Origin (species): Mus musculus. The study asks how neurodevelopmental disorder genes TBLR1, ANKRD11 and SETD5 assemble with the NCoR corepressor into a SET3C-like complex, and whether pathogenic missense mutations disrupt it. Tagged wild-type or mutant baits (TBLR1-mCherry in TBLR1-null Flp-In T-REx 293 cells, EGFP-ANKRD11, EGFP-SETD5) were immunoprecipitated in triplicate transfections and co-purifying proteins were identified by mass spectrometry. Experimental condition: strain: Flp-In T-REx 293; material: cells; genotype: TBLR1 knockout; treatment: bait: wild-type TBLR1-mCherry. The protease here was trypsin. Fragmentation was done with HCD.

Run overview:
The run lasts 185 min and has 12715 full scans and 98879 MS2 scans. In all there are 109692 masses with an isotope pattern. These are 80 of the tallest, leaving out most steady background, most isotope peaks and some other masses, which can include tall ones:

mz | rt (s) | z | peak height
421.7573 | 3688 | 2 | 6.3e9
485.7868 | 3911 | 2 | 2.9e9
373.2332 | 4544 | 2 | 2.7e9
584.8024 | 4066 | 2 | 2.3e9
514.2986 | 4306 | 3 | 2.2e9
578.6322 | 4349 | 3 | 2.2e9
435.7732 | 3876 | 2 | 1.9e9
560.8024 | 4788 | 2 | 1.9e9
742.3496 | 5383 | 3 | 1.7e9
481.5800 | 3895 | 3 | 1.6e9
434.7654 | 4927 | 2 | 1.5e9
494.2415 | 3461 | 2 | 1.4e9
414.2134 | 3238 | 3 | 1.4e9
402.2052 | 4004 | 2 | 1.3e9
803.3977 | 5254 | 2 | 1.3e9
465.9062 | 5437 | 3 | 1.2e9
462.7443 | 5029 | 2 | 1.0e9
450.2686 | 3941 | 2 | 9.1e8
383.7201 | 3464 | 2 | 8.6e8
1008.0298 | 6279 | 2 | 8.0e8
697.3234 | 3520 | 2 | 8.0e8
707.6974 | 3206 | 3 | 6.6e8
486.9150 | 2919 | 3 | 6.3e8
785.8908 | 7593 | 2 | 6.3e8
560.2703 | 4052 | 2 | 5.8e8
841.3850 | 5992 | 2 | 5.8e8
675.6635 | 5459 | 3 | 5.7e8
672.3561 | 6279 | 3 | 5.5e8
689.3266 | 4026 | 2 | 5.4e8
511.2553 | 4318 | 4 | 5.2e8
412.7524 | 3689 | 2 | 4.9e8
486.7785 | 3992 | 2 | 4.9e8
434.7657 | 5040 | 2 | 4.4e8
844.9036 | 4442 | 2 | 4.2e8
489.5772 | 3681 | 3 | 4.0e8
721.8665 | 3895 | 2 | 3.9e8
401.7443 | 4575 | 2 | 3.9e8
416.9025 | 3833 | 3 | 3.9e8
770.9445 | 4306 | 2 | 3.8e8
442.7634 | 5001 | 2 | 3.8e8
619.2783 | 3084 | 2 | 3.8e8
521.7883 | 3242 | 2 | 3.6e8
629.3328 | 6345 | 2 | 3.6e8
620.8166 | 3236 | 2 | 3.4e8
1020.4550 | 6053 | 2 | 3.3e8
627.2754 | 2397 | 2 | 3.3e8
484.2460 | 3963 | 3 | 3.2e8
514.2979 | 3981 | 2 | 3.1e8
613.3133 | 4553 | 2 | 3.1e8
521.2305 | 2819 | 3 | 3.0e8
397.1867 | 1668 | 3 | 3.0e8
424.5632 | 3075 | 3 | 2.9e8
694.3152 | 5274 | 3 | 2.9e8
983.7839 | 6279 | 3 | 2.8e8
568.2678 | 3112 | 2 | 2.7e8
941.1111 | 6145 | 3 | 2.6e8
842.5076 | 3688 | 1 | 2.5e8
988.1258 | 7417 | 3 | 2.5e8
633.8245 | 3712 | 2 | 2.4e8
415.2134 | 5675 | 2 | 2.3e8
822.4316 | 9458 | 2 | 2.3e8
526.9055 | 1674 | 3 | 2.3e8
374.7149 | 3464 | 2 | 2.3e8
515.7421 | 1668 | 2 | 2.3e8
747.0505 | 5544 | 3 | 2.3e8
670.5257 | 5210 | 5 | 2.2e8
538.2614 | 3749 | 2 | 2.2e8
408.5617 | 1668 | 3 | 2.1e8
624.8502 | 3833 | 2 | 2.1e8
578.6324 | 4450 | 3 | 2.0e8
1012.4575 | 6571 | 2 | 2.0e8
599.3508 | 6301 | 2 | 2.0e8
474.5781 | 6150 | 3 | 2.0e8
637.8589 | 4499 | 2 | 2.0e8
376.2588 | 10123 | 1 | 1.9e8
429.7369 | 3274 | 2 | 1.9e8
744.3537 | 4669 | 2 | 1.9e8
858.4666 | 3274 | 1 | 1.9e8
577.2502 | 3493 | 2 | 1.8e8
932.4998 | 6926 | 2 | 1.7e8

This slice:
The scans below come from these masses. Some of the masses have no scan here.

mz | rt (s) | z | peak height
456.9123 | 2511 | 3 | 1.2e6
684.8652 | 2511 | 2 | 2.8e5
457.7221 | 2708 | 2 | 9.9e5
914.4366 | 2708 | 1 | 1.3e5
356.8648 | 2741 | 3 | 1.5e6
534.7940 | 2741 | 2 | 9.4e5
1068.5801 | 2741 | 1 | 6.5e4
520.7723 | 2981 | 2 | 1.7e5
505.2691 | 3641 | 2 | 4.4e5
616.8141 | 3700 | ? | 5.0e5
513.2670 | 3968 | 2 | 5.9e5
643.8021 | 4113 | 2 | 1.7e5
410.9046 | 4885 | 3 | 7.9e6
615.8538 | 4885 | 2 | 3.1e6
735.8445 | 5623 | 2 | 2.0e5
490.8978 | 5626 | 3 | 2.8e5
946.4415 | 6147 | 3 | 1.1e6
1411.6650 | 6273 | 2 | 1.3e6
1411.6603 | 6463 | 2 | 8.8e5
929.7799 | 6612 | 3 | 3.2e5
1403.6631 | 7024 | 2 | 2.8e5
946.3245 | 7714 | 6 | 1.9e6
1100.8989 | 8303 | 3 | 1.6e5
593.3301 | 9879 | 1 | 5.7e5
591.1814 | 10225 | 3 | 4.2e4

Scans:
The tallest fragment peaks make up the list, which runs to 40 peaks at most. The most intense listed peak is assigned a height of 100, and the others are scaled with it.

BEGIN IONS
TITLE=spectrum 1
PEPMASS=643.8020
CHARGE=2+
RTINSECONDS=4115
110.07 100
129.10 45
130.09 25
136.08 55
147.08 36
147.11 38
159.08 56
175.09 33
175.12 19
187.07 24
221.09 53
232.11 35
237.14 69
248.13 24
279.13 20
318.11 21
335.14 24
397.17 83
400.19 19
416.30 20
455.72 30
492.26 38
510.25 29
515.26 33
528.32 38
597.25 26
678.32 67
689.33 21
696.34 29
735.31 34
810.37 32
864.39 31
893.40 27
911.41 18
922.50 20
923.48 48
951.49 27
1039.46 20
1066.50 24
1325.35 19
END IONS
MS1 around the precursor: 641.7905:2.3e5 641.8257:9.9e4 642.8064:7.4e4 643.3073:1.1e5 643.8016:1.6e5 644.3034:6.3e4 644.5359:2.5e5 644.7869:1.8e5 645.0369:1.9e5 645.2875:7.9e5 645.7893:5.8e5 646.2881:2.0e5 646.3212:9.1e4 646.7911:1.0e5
Marked peaks:
147.08  y2 +GA
248.13  y3 +T
397.17  b3 +C(+57.02)VH
510.25  b4 +I
696.34  b5 +W
810.37  b6 +N
911.41  b7 +T
1039.46  b8 +Q
678.32  b5-H2O
893.40  b7-H2O
232.11  a2
515.26  int. IWNT
110.07  H immonium
Candidate: C(+57.02)VHIWNTQTGA
Est. probability: 99%

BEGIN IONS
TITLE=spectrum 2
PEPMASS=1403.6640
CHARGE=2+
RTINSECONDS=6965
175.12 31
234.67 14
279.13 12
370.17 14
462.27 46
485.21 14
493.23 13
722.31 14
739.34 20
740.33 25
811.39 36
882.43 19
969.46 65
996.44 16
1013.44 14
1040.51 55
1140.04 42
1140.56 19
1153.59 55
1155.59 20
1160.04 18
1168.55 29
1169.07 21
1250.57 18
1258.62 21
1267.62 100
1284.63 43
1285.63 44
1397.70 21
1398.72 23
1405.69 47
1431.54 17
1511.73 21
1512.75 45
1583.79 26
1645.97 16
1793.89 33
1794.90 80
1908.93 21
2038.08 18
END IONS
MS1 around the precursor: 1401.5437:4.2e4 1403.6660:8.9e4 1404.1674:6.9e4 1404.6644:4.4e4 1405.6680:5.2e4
Marked peaks:
175.12  y1 +R
462.27  y4 +STV
811.39  y7 +SFD
882.43  y8 +A
969.46  y9 +S
1040.51  y10 +A
1153.59  y11 +L
1284.63  y12 +M
1397.70  y13 +L
1512.75  y14 +N(+0.98)
1583.79  y15 +A
1794.90  y17 +PN
1908.93  y18 +N
1267.62  y12-NH3
370.17  int. PGTN
1285.63  y12 iso1
1398.72  y13 iso1
Candidate: WSPTGPGTNNPNAN(+0.98)LMLASASFDSTVR
Est. probability: 60%
Not ruled out: WSPTGPGTNN(+0.98)PNANLMLASASFDSTVR (confidence 30%)
The site of the modification is ambiguous.

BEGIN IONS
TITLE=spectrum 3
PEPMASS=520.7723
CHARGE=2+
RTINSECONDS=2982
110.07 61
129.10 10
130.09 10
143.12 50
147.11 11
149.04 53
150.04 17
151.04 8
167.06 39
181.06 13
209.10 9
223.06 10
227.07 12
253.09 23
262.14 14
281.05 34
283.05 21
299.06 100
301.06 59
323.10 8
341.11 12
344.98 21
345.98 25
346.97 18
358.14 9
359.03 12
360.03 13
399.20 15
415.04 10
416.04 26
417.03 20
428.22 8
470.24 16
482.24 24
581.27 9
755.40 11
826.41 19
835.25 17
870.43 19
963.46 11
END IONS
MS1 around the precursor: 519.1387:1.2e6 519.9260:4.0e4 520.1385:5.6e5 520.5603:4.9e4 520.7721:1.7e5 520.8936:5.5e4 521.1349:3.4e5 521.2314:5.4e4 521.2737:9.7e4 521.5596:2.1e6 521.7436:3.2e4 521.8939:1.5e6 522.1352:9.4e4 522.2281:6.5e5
Marked peaks:
147.11  y1 +K
428.22  y4 +SGH
755.40  y7 +DIV
870.43  y8 +D
129.10  y1-H2O
130.09  y1-NH3
143.12  a1
110.07  H immonium
Candidate: (+57.02)-IDDIVSGHK
Est. probability: 75%
Not ruled out: none of these (confidence 25%)

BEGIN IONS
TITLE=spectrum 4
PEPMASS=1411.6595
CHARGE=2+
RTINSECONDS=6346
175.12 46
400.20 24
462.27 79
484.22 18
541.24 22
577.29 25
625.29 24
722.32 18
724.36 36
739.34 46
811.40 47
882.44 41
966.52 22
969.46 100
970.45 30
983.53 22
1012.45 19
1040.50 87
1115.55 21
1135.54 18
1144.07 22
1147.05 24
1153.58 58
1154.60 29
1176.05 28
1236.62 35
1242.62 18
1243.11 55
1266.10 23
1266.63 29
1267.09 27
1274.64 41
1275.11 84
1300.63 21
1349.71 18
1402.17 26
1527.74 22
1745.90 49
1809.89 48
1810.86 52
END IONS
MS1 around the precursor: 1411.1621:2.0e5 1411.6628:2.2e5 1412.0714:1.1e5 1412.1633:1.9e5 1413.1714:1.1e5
Marked peaks:
175.12  y1 +R
462.27  y4 +STV
577.29  y5 +D
724.36  y6 +F
811.40  y7 +S
882.44  y8 +A
969.46  y9 +S
1040.50  y10 +A
1153.58  y11 +L
1300.63  y12 +M(+15.99)
1527.74  y14 +NL
1810.86  y17 +PN(+0.98)A
1176.05  y23++
1275.11  y25++ +PT
1012.45  b10
1236.62  y12-CH4SO
1349.71  y13-CH4SO
1266.10  y25-H2O++
484.22  int. PGTNN
Candidate: WSPTGPGTNNPN(+0.98)ANLM(+15.99)LASASFDSTVR
Est. probability: 55%
Not ruled out: WSPTGPGTNNPNANLM(+15.99)LASASFDSTVR at M+1 (confidence 25%); WSPTGPGTNNPNAN(+0.98)LM(+15.99)LASASFDSTVR (confidence 5%)

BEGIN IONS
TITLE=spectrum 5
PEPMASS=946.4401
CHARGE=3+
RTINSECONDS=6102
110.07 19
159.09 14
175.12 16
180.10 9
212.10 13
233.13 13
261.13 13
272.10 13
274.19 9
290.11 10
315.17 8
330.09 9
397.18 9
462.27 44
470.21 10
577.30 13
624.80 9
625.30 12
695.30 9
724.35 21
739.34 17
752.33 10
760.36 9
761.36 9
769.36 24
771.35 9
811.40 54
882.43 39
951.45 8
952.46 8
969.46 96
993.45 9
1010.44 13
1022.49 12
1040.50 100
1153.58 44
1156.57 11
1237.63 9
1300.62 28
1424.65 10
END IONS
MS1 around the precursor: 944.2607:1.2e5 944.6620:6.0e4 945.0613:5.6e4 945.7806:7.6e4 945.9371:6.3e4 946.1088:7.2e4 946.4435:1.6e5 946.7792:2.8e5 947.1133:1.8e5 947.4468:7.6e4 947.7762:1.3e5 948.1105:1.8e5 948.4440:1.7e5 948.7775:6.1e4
Marked peaks:
175.12  y1 +R
274.19  y2 +V
462.27  y4 +ST
577.30  y5 +D
724.35  y6 +F
811.40  y7 +S
882.43  y8 +A
969.46  y9 +S
1040.50  y10 +A
1153.58  y11 +L
1300.62  y12 +M(+15.99)
290.11  b2 +W(+15.99)S
951.45  y9-H2O
1022.49  y10-H2O
272.10  b2-H2O
470.21  b4-H2O
1010.44  b10-H2O
212.10  int. NP
233.13  int. LM(+15.99)-CO
261.13  int. LM(+15.99)
397.18  int. NPNA
159.09  W immonium
952.46  y9-H2O iso1
Candidate: W(+15.99)SPTGPGTNNPNANLM(+15.99)LASASFDSTVR
Est. probability: 40%
Not ruled out: none of these (confidence 60%)

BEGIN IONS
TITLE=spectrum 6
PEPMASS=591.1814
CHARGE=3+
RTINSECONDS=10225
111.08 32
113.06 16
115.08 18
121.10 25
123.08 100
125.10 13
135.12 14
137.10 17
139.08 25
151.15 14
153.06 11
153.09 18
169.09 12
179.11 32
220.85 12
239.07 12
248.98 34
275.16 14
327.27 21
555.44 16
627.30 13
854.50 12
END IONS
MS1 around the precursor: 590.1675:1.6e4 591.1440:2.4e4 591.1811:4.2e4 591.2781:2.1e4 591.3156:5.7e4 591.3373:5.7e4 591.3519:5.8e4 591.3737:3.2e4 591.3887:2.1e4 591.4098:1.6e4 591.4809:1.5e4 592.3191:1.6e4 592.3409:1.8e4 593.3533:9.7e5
Marked peaks: no assignments
Candidate: no reliable match

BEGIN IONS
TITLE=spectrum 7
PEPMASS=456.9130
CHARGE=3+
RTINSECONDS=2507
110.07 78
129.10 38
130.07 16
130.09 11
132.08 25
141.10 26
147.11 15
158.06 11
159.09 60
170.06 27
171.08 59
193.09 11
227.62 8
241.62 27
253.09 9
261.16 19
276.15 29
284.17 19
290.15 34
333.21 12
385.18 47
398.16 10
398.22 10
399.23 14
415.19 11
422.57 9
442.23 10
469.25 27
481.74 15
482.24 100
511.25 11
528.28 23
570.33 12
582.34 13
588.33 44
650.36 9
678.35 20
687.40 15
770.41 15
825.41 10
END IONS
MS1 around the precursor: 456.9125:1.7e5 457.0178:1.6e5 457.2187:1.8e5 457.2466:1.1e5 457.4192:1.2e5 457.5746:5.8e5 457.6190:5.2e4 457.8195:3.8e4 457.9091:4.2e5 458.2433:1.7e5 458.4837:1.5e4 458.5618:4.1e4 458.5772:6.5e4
Marked peaks:
147.11  y1 +K
284.17  y2 +H
469.25  y4 +GQ
582.34  y5 +L
770.41  y7 +ST
415.19  b4
528.28  b5 +L
129.10  y1-H2O
130.09  y1-NH3
398.16  b4-NH3
511.25  b5-NH3
442.23  b9-NH3++
110.07  H immonium
Candidate: KDGNLASTLGQHK
Est. probability: 99%

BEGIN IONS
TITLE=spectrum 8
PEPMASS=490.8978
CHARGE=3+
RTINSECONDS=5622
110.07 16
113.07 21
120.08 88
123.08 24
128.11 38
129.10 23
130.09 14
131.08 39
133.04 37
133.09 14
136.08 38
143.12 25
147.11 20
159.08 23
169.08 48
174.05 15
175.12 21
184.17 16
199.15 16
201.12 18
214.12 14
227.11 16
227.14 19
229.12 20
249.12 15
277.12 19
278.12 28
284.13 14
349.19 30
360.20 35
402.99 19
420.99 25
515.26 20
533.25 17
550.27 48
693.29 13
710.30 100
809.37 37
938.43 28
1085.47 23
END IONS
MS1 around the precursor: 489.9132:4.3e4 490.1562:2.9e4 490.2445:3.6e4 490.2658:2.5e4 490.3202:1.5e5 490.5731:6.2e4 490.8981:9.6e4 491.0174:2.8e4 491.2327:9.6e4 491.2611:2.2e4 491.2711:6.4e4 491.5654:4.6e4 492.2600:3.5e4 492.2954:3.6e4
Marked peaks:
175.12  y1 +R
360.20  y3 +NA
550.27  y4 +W(+3.99)
710.30  y5 +C(+57.02)
809.37  y6 +V
938.43  y7 +E
1085.47  y8 +F
159.08  b2 +GT
533.25  y4-NH3
693.29  y5-NH3
515.26  b6-H2O
131.08  a2
201.12  int. EV-CO
229.12  int. EV
249.12  int. FE-CO
277.12  int. FE
120.08  F immonium
133.04  C(cam) immonium
Candidate: GTGGIFEVC(+57.02)W(+3.99)NAR
Est. probability: 90%

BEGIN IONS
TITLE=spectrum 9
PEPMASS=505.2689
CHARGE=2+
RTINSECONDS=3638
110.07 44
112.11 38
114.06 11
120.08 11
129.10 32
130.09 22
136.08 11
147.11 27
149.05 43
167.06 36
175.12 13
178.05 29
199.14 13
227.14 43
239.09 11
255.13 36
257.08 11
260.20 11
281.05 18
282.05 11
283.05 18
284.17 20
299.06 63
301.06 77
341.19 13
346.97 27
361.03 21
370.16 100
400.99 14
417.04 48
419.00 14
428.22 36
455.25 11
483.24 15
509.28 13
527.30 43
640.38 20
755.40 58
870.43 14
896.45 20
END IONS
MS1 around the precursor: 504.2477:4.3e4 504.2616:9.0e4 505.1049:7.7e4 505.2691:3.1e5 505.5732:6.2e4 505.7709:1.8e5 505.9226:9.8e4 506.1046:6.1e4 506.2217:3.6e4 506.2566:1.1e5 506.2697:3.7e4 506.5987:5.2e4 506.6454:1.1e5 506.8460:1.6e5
Marked peaks:
147.11  y1 +K
284.17  y2 +H
341.19  y3 +G
428.22  y4 +S
527.30  y5 +V
640.38  y6 +I
755.40  y7 +D
870.43  y8 +D
255.13  b2 +(+26.02)-ID
370.16  b3 +D
483.24  b4 +I
129.10  y1-H2O
130.09  y1-NH3
509.28  y5-H2O
112.11  a1
227.14  a2
455.25  a4
110.07  H immonium
Candidate: (+26.02)-IDDIVSGHK
Est. probability: 85%
Not ruled out: none of these (confidence 15%)

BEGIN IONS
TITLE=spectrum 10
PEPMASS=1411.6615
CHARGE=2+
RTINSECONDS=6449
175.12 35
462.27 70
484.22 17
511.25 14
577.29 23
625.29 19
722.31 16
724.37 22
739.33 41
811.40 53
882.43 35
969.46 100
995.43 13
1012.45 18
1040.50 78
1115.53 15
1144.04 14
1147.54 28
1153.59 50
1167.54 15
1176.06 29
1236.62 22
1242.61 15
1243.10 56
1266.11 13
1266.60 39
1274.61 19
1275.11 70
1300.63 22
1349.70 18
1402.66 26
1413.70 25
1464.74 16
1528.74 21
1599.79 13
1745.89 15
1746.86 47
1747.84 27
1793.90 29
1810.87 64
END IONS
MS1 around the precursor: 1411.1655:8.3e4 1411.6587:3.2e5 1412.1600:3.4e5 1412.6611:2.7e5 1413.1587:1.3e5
Marked peaks:
175.12  y1 +R
462.27  y4 +STV
577.29  y5 +D
724.37  y6 +F
811.40  y7 +S
882.43  y8 +A
969.46  y9 +S
1040.50  y10 +A
1153.59  y11 +L
1300.63  y12 +M(+15.99)
1413.70  y13 +L
1528.74  y14 +N(+0.98)
1599.79  y15 +A
1810.87  y17 +PN
1147.54  y22++
1176.06  y23++ +G
1275.11  y25++ +PT
1012.45  b10
1236.62  y12-CH4SO
1349.70  y13-CH4SO
1464.74  y14-CH4SO
1746.86  y17-CH4SO
1167.54  y23-NH3++
1243.10  y25-CH4SO++
1266.11  y25-H2O++
1266.60  y25-NH3++
995.43  b10-NH3
1402.66  precursor-H2O++
484.22  int. PGTNN
Candidate: WSPTGPGTNNPNAN(+0.98)LM(+15.99)LASASFDSTVR
Est. probability: 98%

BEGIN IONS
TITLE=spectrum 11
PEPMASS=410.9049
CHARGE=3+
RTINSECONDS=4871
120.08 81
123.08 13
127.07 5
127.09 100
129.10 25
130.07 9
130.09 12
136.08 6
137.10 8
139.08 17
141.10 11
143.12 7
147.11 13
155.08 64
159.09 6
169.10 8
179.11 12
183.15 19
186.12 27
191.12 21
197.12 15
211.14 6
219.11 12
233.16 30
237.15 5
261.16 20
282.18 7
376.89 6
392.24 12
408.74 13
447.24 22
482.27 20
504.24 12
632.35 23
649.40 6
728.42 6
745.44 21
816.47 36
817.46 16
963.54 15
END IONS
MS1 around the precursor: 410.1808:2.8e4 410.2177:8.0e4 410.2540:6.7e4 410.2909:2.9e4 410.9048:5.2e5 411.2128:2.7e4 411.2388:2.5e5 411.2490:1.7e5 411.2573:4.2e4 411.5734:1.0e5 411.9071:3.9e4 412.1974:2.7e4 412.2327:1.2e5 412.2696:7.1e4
Marked peaks:
147.11  y1 +K
261.16  y2 +N
447.24  y3 +W
632.35  y4 +K(+57.02)
745.44  y5 +L
816.47  y6 +A
408.74  y6++
963.54  y7 +F
482.27  y7++
155.08  b2 +GP
129.10  y1-H2O
130.09  y1-NH3
728.42  y5-NH3
127.09  a2
183.15  int. PI-CO
191.12  int. FA-CO
211.14  int. PI
219.11  int. FA
120.08  F immonium
159.09  W immonium
Candidate: GPIFALK(+57.02)WNK
Est. probability: 90%

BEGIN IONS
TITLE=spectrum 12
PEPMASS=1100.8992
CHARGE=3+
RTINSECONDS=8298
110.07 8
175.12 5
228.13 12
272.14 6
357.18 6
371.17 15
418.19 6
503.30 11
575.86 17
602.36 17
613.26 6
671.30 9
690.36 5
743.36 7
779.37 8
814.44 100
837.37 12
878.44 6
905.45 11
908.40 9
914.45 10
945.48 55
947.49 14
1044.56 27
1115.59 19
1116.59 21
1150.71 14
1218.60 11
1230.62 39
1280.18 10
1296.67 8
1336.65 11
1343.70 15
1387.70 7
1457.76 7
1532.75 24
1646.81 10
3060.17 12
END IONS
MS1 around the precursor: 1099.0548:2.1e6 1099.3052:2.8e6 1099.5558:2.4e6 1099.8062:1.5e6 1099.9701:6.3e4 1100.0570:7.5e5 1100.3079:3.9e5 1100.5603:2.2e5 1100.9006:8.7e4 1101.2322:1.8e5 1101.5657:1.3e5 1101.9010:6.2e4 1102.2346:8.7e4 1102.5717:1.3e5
Marked peaks:
175.12  y1 +R
503.30  y4 +VQT
602.36  y5 +V
814.44  y7 +PD
945.48  y8 +M
1044.56  y9 +V
1115.59  y10 +A
1230.62  y11 +D
1343.70  y12 +I
228.13  b2 +IN
357.18  b3 +E
743.36  b7
1218.60  b11
779.37  b14++ +PIE
613.26  b6-NH3
914.45  b17-NH3++
1116.59  y10 iso1
Candidate: INEDGTLFDGRPIESLSLIDAVMPDVVQTR
Est. probability: 90%

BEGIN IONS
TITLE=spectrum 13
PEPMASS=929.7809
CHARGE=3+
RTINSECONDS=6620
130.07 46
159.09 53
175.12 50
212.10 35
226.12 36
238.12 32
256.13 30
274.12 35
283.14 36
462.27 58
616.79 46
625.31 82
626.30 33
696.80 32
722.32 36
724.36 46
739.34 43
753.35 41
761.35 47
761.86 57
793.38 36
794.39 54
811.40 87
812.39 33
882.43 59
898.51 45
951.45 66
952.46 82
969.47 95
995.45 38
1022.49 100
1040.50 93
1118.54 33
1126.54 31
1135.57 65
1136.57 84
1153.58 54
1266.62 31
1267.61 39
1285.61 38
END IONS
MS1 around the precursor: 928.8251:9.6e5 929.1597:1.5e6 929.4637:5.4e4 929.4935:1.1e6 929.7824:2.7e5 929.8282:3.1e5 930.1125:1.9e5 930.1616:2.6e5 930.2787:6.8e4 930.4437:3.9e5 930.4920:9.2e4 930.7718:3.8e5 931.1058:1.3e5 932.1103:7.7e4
Marked peaks: no assignments
Candidate: not identified

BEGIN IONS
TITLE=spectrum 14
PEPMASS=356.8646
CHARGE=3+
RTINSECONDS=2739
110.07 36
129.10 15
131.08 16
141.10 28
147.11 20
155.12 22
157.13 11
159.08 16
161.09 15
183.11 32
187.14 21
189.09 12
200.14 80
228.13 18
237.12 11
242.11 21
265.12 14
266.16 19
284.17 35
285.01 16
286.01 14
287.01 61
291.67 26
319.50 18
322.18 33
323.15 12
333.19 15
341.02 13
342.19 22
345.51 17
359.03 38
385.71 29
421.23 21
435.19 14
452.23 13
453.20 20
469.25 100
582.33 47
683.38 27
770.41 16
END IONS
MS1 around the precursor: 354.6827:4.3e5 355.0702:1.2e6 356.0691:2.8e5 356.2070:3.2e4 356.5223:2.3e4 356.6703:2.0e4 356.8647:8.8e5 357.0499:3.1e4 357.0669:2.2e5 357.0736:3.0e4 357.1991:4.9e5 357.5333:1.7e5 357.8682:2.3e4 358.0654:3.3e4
Compared with scan 7, the neutral mass is about 300.15 Da lighter. Shared peaks include scan 7's y1, y2, y4, y5 and y7. Shifted by that mass: scan 7's b5 to 228.13 (b2 here).
Marked peaks:
147.11  y1 +K
284.17  y2 +H
469.25  y4 +GQ
582.33  y5 +L
291.67  y5++
683.38  y6 +T
342.19  y6++
770.41  y7 +S
385.71  y7++
421.23  y8++ +A
228.13  b2 +NL
129.10  y1-H2O
266.16  y2-H2O
452.23  y4-NH3
333.19  y6-H2O++
200.14  a2
131.08  int. AS-CO
159.08  int. AS
161.09  int. ST-CO
189.09  int. ST
323.15  int. GQH
110.07  H immonium
Candidate: NLASTLGQHK
Est. probability: 99%

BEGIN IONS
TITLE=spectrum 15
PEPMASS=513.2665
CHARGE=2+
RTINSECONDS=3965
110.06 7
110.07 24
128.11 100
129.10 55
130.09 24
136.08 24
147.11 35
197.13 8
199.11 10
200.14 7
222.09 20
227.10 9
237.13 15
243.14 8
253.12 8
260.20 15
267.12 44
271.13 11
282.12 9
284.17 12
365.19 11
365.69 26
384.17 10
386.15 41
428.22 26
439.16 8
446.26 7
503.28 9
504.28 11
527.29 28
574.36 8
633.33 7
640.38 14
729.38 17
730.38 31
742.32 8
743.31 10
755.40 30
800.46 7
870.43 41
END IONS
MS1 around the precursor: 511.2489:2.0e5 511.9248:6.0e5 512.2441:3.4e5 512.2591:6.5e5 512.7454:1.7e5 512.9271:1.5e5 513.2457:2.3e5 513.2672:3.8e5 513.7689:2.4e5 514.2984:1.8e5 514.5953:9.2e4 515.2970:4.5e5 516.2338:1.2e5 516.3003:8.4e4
Against scan 9, this peptide measures about 16.00 Da heavier. Recurring here: scan 9's y1, y2, y4, y5, y6, y7 and y8. Moved by the same mass: that scan's b2 to 271.13, b3 to 386.15.
Marked peaks:
147.11  y1 +K
284.17  y2 +H
428.22  y4 +SG
527.29  y5 +V
640.38  y6 +I
755.40  y7 +D
870.43  y8 +D
271.13  b2 +(+42.01)-ID
386.15  b3 +D
129.10  y1-H2O
130.09  y1-NH3
253.12  b2-H2O
128.11  a1
243.14  a2
282.12  int. SGH
110.07  H immonium
Candidate: (+42.01)-IDDIVSGHK
Est. probability: 90%

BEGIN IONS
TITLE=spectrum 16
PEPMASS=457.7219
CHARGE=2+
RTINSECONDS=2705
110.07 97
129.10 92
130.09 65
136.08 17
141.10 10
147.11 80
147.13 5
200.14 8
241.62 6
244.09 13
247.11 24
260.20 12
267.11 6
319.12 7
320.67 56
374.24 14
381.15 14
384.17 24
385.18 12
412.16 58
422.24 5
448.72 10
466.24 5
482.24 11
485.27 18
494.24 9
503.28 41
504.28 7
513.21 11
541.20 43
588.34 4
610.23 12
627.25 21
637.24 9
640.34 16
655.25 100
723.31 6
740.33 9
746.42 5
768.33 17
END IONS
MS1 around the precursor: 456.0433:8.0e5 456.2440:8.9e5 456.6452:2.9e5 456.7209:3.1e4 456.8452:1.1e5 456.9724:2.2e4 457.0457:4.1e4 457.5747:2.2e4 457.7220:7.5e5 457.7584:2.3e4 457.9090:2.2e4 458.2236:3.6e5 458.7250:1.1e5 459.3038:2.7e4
Marked peaks:
147.11  y1 +K
260.20  y2 +I
374.24  y3 +N
503.28  y4 +E
640.34  y5 +H
320.67  y5++
412.16  b3 +(-17.03)-QYH
541.20  b4 +E
655.25  b5 +N
768.33  b6 +I
129.10  y1-H2O
130.09  y1-NH3
485.27  y4-H2O
637.24  b5-H2O
319.12  b5-H2O++
247.11  a2
384.17  a3
513.21  a4
627.25  a5
740.33  a6
448.72  precursor-H2O++
244.09  int. EN
267.11  int. HE
381.15  int. HEN
494.24  int. HENI
110.07  H immonium
136.08  Y immonium
Candidate: (-17.03)-QYHENIK
Est. probability: 99%

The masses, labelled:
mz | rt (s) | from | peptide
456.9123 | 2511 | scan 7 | KDGNLASTLGQHK
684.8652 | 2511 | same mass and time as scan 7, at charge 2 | KDGNLASTLGQHK
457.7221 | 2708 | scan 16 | (-17.03)-QYHENIK
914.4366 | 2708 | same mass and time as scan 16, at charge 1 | (-17.03)-QYHENIK
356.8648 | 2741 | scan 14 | NLASTLGQHK
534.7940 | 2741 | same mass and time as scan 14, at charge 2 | NLASTLGQHK
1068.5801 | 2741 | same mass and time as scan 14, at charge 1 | NLASTLGQHK
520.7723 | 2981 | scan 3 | (+57.02)-IDDIVSGHK (uncertain)
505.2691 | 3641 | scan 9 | (+26.02)-IDDIVSGHK
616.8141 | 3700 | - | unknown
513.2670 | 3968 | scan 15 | (+42.01)-IDDIVSGHK
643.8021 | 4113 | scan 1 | C(+57.02)VHIWNTQTGA
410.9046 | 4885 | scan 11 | GPIFALK(+57.02)WNK
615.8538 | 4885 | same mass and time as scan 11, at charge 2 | GPIFALK(+57.02)WNK
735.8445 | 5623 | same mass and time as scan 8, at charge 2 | GTGGIFEVC(+57.02)W(+3.99)NAR
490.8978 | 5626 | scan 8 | GTGGIFEVC(+57.02)W(+3.99)NAR
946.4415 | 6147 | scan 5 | W(+15.99)SPTGPGTNNPNANLM(+15.99)LASASFDSTVR (only a guess)
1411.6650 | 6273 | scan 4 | WSPTGPGTNNPN(+0.98)ANLM(+15.99)LASASFDSTVR (modification uncertain)
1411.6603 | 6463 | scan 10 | WSPTGPGTNNPNAN(+0.98)LM(+15.99)LASASFDSTVR
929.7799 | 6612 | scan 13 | unknown
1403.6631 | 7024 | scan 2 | WSPTGPGTNNPNAN(+0.98)LMLASASFDSTVR (site uncertain)
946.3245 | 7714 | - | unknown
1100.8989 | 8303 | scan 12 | INEDGTLFDGRPIESLSLIDAVMPDVVQTR
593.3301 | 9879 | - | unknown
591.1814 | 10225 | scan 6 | unknown